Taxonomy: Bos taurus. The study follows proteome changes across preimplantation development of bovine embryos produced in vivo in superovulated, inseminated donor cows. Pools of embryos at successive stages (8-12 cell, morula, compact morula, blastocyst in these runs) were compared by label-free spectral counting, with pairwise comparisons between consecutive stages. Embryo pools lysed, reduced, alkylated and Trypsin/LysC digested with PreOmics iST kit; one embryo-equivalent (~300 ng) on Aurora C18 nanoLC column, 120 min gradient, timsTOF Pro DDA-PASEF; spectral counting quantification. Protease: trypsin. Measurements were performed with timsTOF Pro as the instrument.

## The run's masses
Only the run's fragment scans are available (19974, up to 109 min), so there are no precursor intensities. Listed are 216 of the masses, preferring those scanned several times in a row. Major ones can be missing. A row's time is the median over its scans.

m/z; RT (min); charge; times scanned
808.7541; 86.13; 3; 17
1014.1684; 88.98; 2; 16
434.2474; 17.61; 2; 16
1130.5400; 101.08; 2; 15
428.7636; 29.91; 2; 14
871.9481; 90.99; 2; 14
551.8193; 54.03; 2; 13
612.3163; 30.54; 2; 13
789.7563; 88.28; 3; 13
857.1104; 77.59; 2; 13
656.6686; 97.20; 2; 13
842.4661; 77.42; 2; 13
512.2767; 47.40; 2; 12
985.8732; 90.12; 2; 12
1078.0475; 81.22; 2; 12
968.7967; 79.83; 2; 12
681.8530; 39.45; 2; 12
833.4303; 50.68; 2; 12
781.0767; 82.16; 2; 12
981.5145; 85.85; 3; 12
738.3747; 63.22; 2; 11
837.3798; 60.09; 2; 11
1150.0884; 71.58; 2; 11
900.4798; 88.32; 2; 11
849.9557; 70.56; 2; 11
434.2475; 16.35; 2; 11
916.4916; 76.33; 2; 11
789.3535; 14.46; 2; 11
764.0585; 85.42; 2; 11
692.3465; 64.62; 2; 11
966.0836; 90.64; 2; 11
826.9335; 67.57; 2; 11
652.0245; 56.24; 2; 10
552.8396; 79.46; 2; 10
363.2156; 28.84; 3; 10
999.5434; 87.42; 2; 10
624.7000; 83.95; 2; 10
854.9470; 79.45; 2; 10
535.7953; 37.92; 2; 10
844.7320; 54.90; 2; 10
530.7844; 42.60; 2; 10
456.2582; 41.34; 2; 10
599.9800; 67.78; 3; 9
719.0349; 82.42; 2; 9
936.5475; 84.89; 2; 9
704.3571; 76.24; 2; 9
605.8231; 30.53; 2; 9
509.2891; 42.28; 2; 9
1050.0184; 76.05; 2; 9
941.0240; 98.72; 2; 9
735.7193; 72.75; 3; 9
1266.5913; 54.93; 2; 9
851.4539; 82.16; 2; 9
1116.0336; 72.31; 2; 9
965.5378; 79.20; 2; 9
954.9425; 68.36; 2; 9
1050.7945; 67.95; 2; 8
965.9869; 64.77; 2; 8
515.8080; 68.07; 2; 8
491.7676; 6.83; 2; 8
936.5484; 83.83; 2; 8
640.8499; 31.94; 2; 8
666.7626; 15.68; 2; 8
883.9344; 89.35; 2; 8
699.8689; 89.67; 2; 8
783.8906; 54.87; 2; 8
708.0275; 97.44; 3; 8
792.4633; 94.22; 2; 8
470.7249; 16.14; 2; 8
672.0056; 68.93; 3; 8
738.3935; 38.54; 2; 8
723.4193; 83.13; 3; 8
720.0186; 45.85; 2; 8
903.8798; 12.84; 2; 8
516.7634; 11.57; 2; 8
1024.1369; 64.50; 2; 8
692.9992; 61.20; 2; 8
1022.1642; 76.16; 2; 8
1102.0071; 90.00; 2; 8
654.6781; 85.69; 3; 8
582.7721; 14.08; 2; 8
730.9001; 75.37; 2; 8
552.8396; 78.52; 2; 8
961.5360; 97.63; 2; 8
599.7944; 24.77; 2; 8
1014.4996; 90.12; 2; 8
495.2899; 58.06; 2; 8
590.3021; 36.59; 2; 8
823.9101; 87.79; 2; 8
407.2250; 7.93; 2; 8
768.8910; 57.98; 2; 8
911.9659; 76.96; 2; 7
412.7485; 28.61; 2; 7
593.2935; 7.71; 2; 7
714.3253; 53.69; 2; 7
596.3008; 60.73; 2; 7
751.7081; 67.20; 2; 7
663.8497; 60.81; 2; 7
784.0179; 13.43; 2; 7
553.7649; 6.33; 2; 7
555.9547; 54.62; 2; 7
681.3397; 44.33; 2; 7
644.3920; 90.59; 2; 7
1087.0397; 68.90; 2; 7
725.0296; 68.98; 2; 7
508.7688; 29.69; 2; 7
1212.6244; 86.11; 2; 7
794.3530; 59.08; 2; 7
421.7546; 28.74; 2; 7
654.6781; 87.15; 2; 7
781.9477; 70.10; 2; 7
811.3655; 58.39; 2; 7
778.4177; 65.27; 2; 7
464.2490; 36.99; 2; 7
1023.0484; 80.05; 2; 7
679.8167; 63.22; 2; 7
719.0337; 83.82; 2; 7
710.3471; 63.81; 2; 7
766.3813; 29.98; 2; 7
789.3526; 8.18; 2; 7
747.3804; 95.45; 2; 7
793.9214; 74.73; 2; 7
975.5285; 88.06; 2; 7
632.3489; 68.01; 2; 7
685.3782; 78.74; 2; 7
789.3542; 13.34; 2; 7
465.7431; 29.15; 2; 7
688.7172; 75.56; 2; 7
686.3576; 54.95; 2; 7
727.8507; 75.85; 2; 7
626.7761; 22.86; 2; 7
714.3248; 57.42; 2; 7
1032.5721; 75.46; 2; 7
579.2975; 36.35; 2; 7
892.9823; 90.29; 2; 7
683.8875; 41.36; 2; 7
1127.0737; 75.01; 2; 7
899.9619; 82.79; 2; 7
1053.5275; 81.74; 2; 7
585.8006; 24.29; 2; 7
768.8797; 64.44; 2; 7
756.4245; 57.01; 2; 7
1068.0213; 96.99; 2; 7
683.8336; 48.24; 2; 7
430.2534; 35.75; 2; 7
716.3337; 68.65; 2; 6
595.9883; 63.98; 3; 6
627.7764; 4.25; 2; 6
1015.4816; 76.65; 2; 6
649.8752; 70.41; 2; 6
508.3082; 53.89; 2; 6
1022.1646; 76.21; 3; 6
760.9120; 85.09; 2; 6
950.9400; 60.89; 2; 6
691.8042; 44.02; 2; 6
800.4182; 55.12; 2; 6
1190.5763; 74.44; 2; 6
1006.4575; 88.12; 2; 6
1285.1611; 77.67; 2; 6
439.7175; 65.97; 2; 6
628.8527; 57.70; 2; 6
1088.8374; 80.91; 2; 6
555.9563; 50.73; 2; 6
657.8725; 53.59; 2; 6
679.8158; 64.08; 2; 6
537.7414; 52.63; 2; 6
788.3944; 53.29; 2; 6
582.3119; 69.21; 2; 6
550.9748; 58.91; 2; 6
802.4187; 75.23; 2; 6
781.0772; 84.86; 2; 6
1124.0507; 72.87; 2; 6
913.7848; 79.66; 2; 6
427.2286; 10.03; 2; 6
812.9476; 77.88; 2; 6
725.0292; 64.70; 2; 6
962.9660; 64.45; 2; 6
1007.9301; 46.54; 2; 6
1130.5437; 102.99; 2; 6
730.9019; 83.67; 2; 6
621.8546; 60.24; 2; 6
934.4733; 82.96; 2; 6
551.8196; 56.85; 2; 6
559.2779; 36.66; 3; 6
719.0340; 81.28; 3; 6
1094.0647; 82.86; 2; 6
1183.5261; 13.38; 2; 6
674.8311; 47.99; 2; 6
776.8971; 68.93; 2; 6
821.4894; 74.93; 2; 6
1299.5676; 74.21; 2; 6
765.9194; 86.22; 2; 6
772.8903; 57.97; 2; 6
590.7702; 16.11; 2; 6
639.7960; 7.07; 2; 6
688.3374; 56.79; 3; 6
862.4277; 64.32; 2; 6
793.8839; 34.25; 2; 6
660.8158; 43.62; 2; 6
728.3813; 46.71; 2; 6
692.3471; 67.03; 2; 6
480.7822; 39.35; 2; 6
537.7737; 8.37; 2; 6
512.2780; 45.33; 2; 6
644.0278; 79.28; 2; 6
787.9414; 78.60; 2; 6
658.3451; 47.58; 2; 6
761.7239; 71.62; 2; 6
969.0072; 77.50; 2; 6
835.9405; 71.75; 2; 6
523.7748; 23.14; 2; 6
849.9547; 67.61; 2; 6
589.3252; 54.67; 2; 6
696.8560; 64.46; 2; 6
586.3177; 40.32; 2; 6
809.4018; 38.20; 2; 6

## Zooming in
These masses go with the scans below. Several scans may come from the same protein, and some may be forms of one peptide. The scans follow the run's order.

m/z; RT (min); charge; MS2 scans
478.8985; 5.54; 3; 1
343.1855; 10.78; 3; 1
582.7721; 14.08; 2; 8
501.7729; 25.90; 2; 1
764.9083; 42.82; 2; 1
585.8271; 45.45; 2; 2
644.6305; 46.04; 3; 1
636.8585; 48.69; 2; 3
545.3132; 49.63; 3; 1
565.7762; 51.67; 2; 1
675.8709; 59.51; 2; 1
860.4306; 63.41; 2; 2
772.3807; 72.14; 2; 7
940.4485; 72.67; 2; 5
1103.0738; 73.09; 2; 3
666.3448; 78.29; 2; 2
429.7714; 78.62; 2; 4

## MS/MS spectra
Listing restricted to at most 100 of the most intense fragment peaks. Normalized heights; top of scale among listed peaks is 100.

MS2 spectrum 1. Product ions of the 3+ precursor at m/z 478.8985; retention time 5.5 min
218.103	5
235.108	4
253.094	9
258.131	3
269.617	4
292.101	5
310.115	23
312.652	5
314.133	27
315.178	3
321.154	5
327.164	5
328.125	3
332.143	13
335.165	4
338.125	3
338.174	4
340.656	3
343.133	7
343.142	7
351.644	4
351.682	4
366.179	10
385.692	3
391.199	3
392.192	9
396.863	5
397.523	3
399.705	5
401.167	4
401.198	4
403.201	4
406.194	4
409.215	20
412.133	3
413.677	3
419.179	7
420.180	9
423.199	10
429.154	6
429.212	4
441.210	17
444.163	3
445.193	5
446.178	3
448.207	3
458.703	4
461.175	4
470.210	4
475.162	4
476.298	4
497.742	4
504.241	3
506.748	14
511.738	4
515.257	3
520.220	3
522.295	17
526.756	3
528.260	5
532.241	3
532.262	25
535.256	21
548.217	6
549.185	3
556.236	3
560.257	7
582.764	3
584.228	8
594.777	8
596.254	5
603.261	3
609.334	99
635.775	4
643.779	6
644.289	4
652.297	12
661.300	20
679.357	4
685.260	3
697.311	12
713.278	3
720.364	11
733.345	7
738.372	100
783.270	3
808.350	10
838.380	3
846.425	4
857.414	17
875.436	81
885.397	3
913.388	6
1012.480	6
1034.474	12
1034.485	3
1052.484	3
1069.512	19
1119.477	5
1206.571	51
Likeliest peptide: IDHGHHESIAYR
Confidence: 99%
Fragment matches:
m/z 338.174: y2
m/z 409.215: y3
m/z 522.295: y4
m/z 609.334: y5
m/z 738.372: y6
m/z 875.436: y7
m/z 1012.480: y8
m/z 506.748: y8^2+
m/z 1069.512: y9
m/z 535.256: y9^2+
m/z 1206.571: y10
m/z 661.300: y11^2+
m/z 366.179: b3
m/z 423.199: b4
m/z 560.257: b5
m/z 697.311: b6
m/z 413.677: b7^2+
m/z 913.388: b8
m/z 321.154: y2-17
m/z 392.192: y3-17
m/z 720.364: y6-18
m/z 857.414: y7-18
m/z 429.212: y7-18^2+
m/z 497.742: y8-18^2+
m/z 1052.484: y9-17
m/z 526.756: y9-17^2+
m/z 594.777: y10-18^2+
m/z 652.297: y11-18^2+
m/z 808.350: b7-18
m/z 532.262: a5
m/z 235.108: internal-AY
m/z 253.094: internal-DH
m/z 310.115: internal-DHG
m/z 332.143: internal-HGH
m/z 401.198: internal-ESIA

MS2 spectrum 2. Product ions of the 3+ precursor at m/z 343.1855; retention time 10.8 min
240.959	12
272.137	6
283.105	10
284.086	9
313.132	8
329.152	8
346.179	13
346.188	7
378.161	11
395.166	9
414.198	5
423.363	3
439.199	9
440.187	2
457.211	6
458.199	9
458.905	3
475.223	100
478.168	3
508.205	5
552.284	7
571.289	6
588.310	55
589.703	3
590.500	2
Likeliest peptide: unidentified

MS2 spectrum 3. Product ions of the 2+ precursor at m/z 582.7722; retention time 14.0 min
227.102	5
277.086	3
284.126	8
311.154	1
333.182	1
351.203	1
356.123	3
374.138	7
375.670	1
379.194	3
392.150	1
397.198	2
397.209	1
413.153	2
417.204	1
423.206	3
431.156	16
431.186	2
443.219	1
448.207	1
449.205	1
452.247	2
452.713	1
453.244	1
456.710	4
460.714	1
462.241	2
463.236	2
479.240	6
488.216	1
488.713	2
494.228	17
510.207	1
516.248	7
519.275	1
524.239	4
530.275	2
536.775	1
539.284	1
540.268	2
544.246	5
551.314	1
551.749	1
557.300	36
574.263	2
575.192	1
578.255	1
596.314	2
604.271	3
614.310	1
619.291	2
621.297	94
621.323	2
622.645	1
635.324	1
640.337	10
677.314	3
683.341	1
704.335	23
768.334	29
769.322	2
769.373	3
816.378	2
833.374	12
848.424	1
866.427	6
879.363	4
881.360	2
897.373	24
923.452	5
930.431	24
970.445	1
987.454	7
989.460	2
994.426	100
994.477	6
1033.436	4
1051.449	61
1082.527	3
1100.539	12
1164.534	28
Likeliest peptide: IGPEM(ox)PTM(ox)TR
Confidence: 99%
Fragment matches:
m/z 423.206: y3
m/z 524.239: y4
m/z 621.297: y5
m/z 311.154: y5^2+
m/z 768.334: y6
m/z 897.373: y7
m/z 994.426: y8
m/z 1051.449: y9
m/z 397.209: b4
m/z 544.246: b5
m/z 557.300: y5-64
m/z 604.271: y5-17
m/z 704.335: y6-64
m/z 375.670: y6-18^2+
m/z 833.374: y7-64
m/z 879.363: y7-18
m/z 930.431: y8-64
m/z 488.713: y8-18^2+
m/z 987.454: y9-64
m/z 1033.436: y9-18
m/z 379.194: b4-18
m/z 516.248: a5
m/z 574.263: p-17^2+
m/z 1164.534: p
m/z 227.102: internal-PE
m/z 277.086: internal-EM(ox)
m/z 356.123: internal-PEM(ox)-18
m/z 374.138: internal-PEM(ox)
m/z 431.156: internal-GPEM(ox)

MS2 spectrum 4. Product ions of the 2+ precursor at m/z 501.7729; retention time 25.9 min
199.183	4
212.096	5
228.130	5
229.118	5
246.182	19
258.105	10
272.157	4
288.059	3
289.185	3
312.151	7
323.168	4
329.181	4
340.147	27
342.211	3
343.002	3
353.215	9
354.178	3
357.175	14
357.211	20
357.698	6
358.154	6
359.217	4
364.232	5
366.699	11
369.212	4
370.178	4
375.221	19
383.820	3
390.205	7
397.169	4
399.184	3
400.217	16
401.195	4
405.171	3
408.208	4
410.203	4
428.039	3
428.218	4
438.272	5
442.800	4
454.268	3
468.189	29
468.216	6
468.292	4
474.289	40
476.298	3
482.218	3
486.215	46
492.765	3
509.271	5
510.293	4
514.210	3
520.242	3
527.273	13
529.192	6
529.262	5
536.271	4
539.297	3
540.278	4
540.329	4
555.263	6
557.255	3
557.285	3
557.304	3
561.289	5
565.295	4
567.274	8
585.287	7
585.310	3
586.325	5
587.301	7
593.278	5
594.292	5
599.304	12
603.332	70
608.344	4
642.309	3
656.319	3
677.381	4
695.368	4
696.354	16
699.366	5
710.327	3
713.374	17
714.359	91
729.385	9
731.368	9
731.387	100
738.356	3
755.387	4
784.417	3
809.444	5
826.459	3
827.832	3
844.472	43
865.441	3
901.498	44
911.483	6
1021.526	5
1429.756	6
Likeliest peptide: no peptide assigned

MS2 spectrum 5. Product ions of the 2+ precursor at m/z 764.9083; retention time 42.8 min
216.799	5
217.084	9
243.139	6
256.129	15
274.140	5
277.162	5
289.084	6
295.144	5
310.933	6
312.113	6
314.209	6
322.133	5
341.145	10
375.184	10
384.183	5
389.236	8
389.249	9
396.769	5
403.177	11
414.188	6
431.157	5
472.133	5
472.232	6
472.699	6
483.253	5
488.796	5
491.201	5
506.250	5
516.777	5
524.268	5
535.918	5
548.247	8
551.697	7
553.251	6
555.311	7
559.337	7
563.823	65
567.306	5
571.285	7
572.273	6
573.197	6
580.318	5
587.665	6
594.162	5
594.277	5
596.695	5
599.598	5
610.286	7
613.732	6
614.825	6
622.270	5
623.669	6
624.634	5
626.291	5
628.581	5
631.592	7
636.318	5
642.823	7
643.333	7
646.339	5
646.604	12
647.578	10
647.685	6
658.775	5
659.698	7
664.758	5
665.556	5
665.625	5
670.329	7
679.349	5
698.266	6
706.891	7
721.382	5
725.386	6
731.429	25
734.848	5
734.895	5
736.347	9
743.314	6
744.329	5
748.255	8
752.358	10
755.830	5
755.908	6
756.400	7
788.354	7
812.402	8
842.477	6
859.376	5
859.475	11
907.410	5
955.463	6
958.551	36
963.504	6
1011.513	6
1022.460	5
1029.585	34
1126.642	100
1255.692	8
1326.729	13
Likeliest peptide: TTAEPAVQQTLLEK
Confidence: 99%
Fragment matches:
m/z 389.236: y3
m/z 731.429: y6
m/z 859.475: y7
m/z 958.551: y8
m/z 1029.585: y9
m/z 1126.642: y10
m/z 563.823: y10^2+
m/z 1255.692: y11
m/z 1326.729: y12
m/z 274.140: b3
m/z 403.177: b4
m/z 670.329: b7
m/z 842.477: y7-17
m/z 555.311: y10-17^2+
m/z 256.129: b3-18
m/z 553.251: b6-18
m/z 375.184: a4
m/z 755.908: p-18^2+
m/z 756.400: p-17^2+

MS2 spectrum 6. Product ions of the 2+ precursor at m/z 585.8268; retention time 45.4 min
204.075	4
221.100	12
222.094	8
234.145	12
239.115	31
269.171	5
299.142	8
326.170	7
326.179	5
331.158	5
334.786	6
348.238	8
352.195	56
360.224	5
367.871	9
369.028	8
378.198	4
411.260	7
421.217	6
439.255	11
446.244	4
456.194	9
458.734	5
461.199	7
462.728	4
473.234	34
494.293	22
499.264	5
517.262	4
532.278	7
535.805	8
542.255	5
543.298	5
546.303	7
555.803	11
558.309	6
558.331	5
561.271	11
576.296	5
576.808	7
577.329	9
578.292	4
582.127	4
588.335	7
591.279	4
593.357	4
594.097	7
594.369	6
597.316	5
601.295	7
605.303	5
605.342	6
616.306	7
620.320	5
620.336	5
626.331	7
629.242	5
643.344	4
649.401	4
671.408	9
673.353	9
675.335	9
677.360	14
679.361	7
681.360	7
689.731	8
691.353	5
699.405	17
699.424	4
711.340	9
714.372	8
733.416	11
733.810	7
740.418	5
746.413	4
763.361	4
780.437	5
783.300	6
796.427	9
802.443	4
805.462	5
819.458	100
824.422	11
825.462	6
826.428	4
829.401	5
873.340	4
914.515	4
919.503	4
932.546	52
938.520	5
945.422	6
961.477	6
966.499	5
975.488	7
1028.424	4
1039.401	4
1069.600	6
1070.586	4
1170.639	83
Likeliest peptide: THLPDFIISK
Confidence: 99%
Fragment matches:
m/z 234.145: y2
m/z 819.458: y7
m/z 932.546: y8
m/z 1069.600: y9
m/z 239.115: b2
m/z 352.195: b3
m/z 711.340: b6
m/z 824.422: b7
m/z 802.443: y7-17
m/z 221.100: b2-18
m/z 919.503: b8-18
m/z 796.427: a7
m/z 1170.639: p
m/z 326.170: internal-LPD
m/z 473.234: internal-LPDF
m/z 673.353: internal-PDFIIS

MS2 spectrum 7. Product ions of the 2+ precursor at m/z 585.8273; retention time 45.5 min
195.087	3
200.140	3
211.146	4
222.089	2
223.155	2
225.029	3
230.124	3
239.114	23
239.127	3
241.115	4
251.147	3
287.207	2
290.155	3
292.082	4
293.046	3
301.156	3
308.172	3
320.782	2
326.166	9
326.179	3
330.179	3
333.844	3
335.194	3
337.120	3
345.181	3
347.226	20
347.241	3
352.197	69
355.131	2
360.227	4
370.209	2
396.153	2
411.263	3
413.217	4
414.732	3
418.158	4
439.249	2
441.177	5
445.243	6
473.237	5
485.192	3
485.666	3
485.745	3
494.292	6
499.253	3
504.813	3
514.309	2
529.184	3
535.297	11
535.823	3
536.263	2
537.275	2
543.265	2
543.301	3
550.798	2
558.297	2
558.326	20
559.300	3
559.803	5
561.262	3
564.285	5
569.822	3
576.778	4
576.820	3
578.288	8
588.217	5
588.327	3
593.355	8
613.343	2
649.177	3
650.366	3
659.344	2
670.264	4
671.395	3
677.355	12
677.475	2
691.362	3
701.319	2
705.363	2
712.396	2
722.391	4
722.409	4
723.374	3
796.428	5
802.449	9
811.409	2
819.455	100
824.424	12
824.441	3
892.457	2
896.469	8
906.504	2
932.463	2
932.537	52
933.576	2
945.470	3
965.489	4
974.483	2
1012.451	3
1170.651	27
The same precursor as scan 6 and at about the same time. The peaks in common include that scan's b2, b3, b7, y7 and y8.
Likeliest peptide: THLPDFIISK
Confidence: 55%
Could also be: THLPDIFISK (prob. 40%)
Fragment matches (best match):
m/z 347.226: y3
m/z 722.409: y6
m/z 819.455: y7
m/z 932.537: y8
m/z 535.297: y9^2+
m/z 239.114: b2
m/z 352.197: b3
m/z 564.285: b5
m/z 824.424: b7
m/z 705.363: y6-17
m/z 796.428: a7
m/z 576.820: p-18^2+
m/z 1170.651: p
m/z 223.155: internal-HL-28
m/z 251.147: internal-HL
m/z 473.237: internal-LPDF

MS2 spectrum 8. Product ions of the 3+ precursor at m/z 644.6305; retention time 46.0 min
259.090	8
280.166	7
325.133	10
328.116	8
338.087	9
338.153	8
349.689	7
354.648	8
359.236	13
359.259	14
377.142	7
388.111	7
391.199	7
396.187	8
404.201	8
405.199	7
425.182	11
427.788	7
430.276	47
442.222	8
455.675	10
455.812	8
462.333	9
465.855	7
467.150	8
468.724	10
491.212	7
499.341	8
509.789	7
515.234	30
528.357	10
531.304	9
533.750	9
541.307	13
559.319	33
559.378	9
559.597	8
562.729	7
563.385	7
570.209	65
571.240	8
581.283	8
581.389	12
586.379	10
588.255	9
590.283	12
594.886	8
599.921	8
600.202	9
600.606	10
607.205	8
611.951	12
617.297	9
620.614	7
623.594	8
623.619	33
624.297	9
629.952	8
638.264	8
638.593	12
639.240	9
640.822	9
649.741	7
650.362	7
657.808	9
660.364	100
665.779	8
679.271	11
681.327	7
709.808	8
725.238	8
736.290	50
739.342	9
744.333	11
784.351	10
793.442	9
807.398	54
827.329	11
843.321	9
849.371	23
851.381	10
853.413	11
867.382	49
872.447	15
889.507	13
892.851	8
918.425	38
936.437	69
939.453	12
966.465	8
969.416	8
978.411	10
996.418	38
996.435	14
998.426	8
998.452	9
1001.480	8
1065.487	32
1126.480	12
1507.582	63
Likeliest peptide: DHTTDPSLEEM(ox)TEAALR
Confidence: 90%
Fragment matches:
m/z 359.236: y3
m/z 430.276: y4
m/z 559.319: y5
m/z 280.166: y5^2+
m/z 660.364: y6
m/z 807.398: y7
m/z 404.201: y7^2+
m/z 936.437: y8
m/z 468.724: y8^2+
m/z 1065.487: y9
m/z 739.342: y13^2+
m/z 570.209: b5
m/z 867.382: b8
m/z 996.435: b9
m/z 541.307: y5-18
m/z 872.447: y8-64
m/z 918.425: y8-18
m/z 1001.480: y9-64
m/z 581.283: y10-17^2+
m/z 624.297: y11-18^2+
m/z 325.133: b6-18^2+
m/z 736.290: b7-18
m/z 849.371: b8-18
m/z 978.411: b9-18
m/z 259.090: internal-EE

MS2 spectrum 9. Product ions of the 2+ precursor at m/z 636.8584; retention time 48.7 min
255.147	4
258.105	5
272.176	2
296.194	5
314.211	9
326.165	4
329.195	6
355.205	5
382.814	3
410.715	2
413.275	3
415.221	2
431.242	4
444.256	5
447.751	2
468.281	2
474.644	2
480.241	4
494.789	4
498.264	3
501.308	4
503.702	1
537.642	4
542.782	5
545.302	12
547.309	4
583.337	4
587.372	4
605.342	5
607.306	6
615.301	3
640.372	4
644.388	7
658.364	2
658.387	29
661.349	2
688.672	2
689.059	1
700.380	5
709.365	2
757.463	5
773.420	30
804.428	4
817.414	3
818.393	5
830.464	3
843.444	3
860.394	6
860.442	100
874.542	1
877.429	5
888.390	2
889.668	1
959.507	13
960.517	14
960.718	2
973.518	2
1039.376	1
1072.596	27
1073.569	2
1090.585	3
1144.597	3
Likeliest peptide: TVLVSDITATPR
Confidence: 99%
Fragment matches:
m/z 272.176: y2
m/z 444.256: y4
m/z 545.302: y5
m/z 658.387: y6
m/z 773.420: y7
m/z 860.442: y8
m/z 959.507: y9
m/z 1072.596: y10
m/z 314.211: b3
m/z 413.275: b4
m/z 255.147: y2-17
m/z 355.205: y3-18
m/z 640.372: y6-18
m/z 296.194: b3-18
m/z 960.517: y9 13C

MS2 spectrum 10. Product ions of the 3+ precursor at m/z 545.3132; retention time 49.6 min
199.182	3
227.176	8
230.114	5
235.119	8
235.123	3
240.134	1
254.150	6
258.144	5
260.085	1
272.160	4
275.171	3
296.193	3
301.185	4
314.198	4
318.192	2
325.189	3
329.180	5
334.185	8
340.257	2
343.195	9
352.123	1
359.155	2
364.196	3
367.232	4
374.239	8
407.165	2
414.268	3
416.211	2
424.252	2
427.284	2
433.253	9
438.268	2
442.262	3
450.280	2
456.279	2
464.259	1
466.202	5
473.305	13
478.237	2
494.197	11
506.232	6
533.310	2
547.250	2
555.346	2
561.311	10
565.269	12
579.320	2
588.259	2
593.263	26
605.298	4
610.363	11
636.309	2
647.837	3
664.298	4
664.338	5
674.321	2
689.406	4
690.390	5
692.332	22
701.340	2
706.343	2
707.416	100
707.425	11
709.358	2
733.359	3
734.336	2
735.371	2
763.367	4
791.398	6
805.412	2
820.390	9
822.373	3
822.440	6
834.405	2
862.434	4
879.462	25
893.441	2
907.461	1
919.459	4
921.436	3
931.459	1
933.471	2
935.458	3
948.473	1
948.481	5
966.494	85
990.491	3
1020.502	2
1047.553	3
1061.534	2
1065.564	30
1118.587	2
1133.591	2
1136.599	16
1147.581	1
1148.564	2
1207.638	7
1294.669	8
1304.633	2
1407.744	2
Likeliest peptide: LLLSAAVSGDPHVVQK
Confidence: 99%
Fragment matches:
m/z 275.171: y2
m/z 374.239: y3
m/z 473.305: y4
m/z 610.363: y5
m/z 707.416: y6
m/z 822.440: y7
m/z 879.462: y8
m/z 966.494: y9
m/z 1065.564: y10
m/z 1136.599: y11
m/z 1207.638: y12
m/z 1294.669: y13
m/z 647.837: y13^2+
m/z 1407.744: y14
m/z 227.176: b2
m/z 340.257: b3
m/z 427.284: b4
m/z 258.144: y2-17
m/z 456.279: y4-17
m/z 690.390: y6-17
m/z 805.412: y7-17
m/z 862.434: y8-17
m/z 948.481: y9-18
m/z 1047.553: y10-18
m/z 1118.587: y11-18
m/z 199.182: a2
m/z 230.114: internal-SAA
m/z 235.119: internal-PH
m/z 254.150: internal-LSA-18
m/z 260.085: internal-SGD
m/z 272.160: internal-LSA
m/z 329.180: internal-SAAV
m/z 334.185: internal-PHV
m/z 343.195: internal-LSAA
m/z 359.155: internal-VSGD
m/z 407.165: internal-GDPH
m/z 433.253: internal-PHVV
m/z 464.259: internal-HVVQ
m/z 561.311: internal-PHVVQ

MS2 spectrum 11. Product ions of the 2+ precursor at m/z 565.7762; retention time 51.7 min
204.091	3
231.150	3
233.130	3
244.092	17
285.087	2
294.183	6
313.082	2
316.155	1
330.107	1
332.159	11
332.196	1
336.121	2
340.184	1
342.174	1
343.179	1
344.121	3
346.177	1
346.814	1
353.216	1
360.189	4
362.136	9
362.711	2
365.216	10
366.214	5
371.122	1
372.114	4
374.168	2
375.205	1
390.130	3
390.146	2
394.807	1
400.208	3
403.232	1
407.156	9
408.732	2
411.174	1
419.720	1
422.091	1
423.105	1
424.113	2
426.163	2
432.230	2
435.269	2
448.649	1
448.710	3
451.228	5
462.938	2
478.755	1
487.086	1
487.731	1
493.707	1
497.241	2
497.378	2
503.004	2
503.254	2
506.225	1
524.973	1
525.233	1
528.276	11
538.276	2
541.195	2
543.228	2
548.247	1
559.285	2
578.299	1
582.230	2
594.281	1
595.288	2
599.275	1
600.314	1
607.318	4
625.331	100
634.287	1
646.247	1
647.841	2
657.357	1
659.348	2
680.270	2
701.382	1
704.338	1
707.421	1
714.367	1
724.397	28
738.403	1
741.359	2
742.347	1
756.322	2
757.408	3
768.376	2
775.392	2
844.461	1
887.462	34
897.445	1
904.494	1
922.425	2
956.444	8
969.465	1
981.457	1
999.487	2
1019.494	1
Likeliest peptide: DQYVPYAFK
Confidence: 99%
Fragment matches:
m/z 294.183: y2
m/z 365.216: y3
m/z 528.276: y4
m/z 625.331: y5
m/z 724.397: y6
m/z 362.711: y6^2+
m/z 887.462: y7
m/z 244.092: b2
m/z 407.156: b3
m/z 506.225: b4
m/z 390.130: b3-17
m/z 332.159: internal-PYA
m/z 360.189: internal-YVP

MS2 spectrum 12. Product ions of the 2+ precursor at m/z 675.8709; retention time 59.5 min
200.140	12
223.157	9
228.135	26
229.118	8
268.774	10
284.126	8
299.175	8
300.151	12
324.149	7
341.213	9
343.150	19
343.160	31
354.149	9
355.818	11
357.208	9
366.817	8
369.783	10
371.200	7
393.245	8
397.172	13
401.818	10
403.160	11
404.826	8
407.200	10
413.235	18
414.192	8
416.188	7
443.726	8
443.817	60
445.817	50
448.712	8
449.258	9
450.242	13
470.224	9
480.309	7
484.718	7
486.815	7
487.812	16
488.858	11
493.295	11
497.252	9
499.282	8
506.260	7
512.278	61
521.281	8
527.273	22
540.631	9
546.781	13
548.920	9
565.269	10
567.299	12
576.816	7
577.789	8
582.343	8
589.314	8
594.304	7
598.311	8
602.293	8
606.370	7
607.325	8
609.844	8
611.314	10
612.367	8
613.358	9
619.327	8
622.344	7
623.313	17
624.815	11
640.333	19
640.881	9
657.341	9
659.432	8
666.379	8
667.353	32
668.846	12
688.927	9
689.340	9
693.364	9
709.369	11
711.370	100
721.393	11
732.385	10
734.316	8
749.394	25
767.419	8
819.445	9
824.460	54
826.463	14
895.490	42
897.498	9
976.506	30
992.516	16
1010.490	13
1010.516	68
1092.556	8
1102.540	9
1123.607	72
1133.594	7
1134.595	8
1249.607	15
Likeliest peptide: LNLDALAQHLDK
Confidence: 99%
Fragment matches:
m/z 512.278: y4
m/z 640.333: y5
m/z 711.370: y6
m/z 824.460: y7
m/z 895.490: y8
m/z 1010.516: y9
m/z 1123.607: y10
m/z 619.327: y11^2+
m/z 228.135: b2
m/z 341.213: b3
m/z 527.273: b5
m/z 976.506: b9
m/z 357.208: y3-18
m/z 623.313: y5-17
m/z 693.364: y6-18
m/z 992.516: y9-18
m/z 497.252: y9-17^2+
m/z 622.344: b6-18
m/z 594.304: b11-17^2+
m/z 200.140: a2
m/z 499.282: a5
m/z 667.353: p-17^2+
m/z 229.118: internal-LD
m/z 300.151: internal-LDA
m/z 343.160: internal-NLD
m/z 413.235: internal-LDAL
m/z 414.192: internal-NLDA
m/z 450.242: internal-LAQH

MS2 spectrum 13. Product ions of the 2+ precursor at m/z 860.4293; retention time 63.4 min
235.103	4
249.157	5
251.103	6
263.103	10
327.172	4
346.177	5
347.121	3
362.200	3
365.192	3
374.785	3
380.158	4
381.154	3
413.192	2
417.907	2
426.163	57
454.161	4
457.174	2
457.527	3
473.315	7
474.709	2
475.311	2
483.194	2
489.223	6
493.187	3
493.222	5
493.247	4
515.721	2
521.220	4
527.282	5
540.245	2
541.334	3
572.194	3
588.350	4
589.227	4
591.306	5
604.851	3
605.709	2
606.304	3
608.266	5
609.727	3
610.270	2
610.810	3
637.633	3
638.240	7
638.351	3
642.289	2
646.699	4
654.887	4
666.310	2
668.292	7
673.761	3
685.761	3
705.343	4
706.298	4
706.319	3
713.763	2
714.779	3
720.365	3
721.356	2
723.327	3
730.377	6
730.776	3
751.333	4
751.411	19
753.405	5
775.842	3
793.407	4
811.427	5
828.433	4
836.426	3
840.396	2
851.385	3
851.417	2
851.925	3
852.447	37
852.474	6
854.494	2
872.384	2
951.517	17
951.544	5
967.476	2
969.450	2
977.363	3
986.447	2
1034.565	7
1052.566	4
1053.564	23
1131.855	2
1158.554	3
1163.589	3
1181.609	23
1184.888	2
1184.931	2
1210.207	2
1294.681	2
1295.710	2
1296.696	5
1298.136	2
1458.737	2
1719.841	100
Likeliest peptide: FDYIETVTYDGLKR
Confidence: 99%
Fragment matches:
m/z 473.315: y4
m/z 588.350: y5
m/z 751.411: y6
m/z 852.447: y7
m/z 951.517: y8
m/z 1052.566: y9
m/z 1181.609: y10
m/z 591.306: y10^2+
m/z 1294.681: y11
m/z 263.103: b2
m/z 426.163: b3
m/z 668.292: b5
m/z 969.450: b8
m/z 1034.565: y9-18
m/z 1163.589: y10-18
m/z 720.365: y12-18^2+
m/z 751.333: b6-18
m/z 235.103: a2
m/z 851.417: p-18^2+
m/z 851.925: p-17^2+
m/z 1719.841: p
m/z 521.220: internal-DYIE

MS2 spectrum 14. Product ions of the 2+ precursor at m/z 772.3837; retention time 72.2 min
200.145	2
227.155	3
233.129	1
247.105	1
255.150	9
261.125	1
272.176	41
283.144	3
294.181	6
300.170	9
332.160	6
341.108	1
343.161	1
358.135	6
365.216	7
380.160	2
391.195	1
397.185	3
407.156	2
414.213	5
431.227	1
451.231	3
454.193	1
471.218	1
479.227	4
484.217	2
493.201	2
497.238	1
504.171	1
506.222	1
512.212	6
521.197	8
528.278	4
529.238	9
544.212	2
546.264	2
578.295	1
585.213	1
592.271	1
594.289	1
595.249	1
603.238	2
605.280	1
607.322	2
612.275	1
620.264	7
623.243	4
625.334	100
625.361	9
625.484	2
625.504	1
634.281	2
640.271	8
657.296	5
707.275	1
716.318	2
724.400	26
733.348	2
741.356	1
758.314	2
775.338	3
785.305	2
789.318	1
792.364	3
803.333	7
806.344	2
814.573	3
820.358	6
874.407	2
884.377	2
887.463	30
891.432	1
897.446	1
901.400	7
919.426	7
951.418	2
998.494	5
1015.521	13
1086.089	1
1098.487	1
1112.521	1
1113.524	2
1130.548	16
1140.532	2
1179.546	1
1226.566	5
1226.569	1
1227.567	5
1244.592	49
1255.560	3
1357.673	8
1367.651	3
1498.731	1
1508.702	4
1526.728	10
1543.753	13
Compared with scan 11, the neutral mass is about 413.21 Da heavier. Recurring here: scan 11's y2, y3, y4, y5, y6 and y7. Shifted by that mass: scan 11's b2 to 657.296 (b5 here), b3 to 820.358 (b6 here), b4 to 919.426 (b7 here).
Likeliest peptide: WINDQYVPYAFK
Confidence: 99%
Fragment matches:
m/z 294.181: y2
m/z 365.216: y3
m/z 528.278: y4
m/z 625.334: y5
m/z 724.400: y6
m/z 887.463: y7
m/z 1015.521: y8
m/z 1130.548: y9
m/z 1244.592: y10
m/z 1357.673: y11
m/z 300.170: b2
m/z 414.213: b3
m/z 529.238: b4
m/z 657.296: b5
m/z 820.358: b6
m/z 919.426: b7
m/z 1179.546: b9
m/z 998.494: y8-17
m/z 1113.524: y9-17
m/z 1226.569: y10-18
m/z 1227.567: y10-17
m/z 397.185: b3-17
m/z 512.212: b4-17
m/z 640.271: b5-17
m/z 803.333: b6-17
m/z 272.176: a2
m/z 792.364: a6
m/z 891.432: a7
m/z 1543.753: p
m/z 233.129: internal-PY-28
m/z 261.125: internal-PY
m/z 332.160: internal-PYA
m/z 343.161: internal-IND
m/z 358.135: internal-NDQ
m/z 391.195: internal-QYV
m/z 407.156: internal-DQY
m/z 431.227: internal-VPYA
m/z 471.218: internal-INDQ
m/z 479.227: internal-PYAF
m/z 506.222: internal-DQYV
m/z 521.197: internal-NDQY

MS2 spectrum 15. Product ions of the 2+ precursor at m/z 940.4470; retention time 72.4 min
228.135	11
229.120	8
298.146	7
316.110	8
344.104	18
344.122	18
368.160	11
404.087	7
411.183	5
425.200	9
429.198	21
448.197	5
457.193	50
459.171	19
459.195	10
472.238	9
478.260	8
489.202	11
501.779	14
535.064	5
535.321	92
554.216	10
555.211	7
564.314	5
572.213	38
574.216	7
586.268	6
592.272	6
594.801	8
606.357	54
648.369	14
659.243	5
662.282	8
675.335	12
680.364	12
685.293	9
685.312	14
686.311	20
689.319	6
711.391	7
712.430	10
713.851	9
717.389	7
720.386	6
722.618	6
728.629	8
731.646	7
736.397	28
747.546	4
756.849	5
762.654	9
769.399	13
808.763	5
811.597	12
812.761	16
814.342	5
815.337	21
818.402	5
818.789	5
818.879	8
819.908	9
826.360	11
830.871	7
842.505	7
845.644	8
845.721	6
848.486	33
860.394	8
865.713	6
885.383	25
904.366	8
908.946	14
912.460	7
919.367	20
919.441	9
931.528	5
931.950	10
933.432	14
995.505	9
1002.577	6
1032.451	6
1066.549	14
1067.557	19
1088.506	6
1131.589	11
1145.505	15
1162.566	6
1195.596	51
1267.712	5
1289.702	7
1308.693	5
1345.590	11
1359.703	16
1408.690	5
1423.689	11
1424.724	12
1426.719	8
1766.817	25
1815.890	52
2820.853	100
Likeliest peptide: (ac)-ADDIDIEAM(ox)LEAPYKK
Confidence: 99%
Fragment matches:
m/z 535.321: y4
m/z 606.357: y5
m/z 848.486: y7
m/z 995.505: y8
m/z 1066.549: y9
m/z 1195.596: y10
m/z 1308.693: y11
m/z 1423.689: y12
m/z 1766.817: y15
m/z 344.104: b3
m/z 457.193: b4
m/z 572.213: b5
m/z 685.312: b6
m/z 814.342: b7
m/z 885.383: b8
m/z 1145.505: b10
m/z 1345.590: b12
m/z 717.389: y6-18
m/z 1359.703: y12-64
m/z 554.216: b5-18
m/z 316.110: a3
m/z 429.198: a4
m/z 931.950: p-17^2+
m/z 459.171: internal-DDID

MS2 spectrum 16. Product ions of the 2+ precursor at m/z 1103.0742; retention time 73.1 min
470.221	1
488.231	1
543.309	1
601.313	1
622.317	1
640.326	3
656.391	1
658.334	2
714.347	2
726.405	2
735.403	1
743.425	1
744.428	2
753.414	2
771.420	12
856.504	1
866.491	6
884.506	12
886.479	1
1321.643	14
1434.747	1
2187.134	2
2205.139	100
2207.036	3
Likeliest peptide: DLTTGLGILPPGGEAVATETHR
Confidence: 90%
Fragment matches:
m/z 714.347: y6
m/z 1321.643: y13
m/z 488.231: b5
m/z 601.313: b6
m/z 658.334: b7
m/z 771.420: b8
m/z 884.506: b9
m/z 470.221: b5-18
m/z 640.326: b7-18
m/z 753.414: b8-18
m/z 866.491: b9-18
m/z 743.425: a8
m/z 856.504: a9
m/z 2205.139: p

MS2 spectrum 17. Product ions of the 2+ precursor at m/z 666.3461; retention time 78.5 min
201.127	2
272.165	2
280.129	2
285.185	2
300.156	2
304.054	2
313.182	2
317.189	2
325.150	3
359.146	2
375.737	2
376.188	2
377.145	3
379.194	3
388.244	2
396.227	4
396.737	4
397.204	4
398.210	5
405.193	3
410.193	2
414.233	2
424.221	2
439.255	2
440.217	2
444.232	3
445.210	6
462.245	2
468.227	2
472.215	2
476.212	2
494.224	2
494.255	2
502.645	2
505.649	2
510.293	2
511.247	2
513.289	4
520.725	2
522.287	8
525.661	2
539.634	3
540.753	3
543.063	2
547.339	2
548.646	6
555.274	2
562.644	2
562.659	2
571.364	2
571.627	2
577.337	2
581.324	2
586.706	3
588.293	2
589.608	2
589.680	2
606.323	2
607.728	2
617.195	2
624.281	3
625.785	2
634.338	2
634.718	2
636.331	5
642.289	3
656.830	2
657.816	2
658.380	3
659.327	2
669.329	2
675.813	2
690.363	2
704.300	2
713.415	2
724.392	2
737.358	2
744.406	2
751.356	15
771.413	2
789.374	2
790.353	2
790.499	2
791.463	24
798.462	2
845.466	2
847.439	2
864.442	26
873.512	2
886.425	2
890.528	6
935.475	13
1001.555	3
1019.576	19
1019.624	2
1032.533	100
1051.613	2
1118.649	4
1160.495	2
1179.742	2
Likeliest peptide: EGIPALDNFLDK
Confidence: 99%
Fragment matches:
m/z 522.287: y4
m/z 636.331: y5
m/z 751.356: y6
m/z 376.188: y6^2+
m/z 864.442: y7
m/z 935.475: y8
m/z 1032.533: y9
m/z 300.156: b3
m/z 397.204: b4
m/z 581.324: b6
m/z 379.194: b4-18
m/z 377.145: internal-DNF
m/z 511.247: internal-PALDN

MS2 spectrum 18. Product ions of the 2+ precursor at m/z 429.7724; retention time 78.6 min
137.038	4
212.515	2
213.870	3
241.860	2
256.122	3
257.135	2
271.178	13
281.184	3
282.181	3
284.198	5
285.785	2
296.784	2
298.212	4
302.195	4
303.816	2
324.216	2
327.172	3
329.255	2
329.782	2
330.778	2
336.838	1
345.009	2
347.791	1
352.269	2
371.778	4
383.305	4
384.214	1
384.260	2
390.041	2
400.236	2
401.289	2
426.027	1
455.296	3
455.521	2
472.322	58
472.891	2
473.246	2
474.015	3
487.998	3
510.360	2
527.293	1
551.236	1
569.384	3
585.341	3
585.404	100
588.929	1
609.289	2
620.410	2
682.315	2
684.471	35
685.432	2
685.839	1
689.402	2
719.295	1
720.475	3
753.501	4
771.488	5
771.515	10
Likeliest peptide: SSVIALLR
Confidence: 99%
Fragment matches:
m/z 401.289: y3
m/z 472.322: y4
m/z 585.404: y5
m/z 684.471: y6
m/z 771.515: y7
m/z 271.178: y2-17
m/z 384.260: y3-17
m/z 455.296: y4-17
m/z 753.501: y7-18
m/z 298.212: internal-IAL

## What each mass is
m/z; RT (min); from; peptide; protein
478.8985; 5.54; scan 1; IDHGHHESIAYR; alkaline phosphatase (E1BJE3)
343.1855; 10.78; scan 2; unlabelled; -
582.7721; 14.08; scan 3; IGPEM(ox)PTM(ox)TR; OVGP1
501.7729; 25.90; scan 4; unlabelled; -
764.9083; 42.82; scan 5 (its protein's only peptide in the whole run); TTAEPAVQQTLLEK; CD99 (rests on one peptide)
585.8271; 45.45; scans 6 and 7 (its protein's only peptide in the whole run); THLPDFIISK; LTN1 (rests on one peptide)
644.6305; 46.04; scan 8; DHTTDPSLEEM(ox)TEAALR; a variant or close relative of alkaline phosphatase (E1BJE3)
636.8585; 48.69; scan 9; TVLVSDITATPR; LRP2
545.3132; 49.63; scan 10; LLLSAAVSGDPHVVQK; OVGP1
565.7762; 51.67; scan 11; DQYVPYAFK; OVGP1
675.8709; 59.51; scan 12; LNLDALAQHLDK; ABHD11
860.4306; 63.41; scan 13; FDYIETVTYDGLKR; LRP2
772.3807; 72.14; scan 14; WINDQYVPYAFK; OVGP1
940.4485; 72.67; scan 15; (ac)-ADDIDIEAM(ox)LEAPYKK; RBM39
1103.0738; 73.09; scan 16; DLTTGLGILPPGGEAVATETHR; OVGP1
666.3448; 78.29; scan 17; EGIPALDNFLDK; EEF2
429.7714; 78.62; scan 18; SSVIALLR; OVGP1

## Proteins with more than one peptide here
- Scans 1 and 8: 2 peptides of alkaline phosphatase (LOC516378, E1BJE3) or of its close relatives.
- Scans 3, 10, 11, 14, 16 and 18: 6 peptides of Oviduct-specific glycoprotein (OVGP1, Q28042). These scans cover residues 119-126, 176-191, 310-321 and 403-434 of its 537 residues.
- Scans 9 and 13: 2 peptides of Low-density lipoprotein receptor-related protein 2 (LRP2, F1N6H1). These scans cover residues 579-592 and 2222-2233 of its 4649 residues.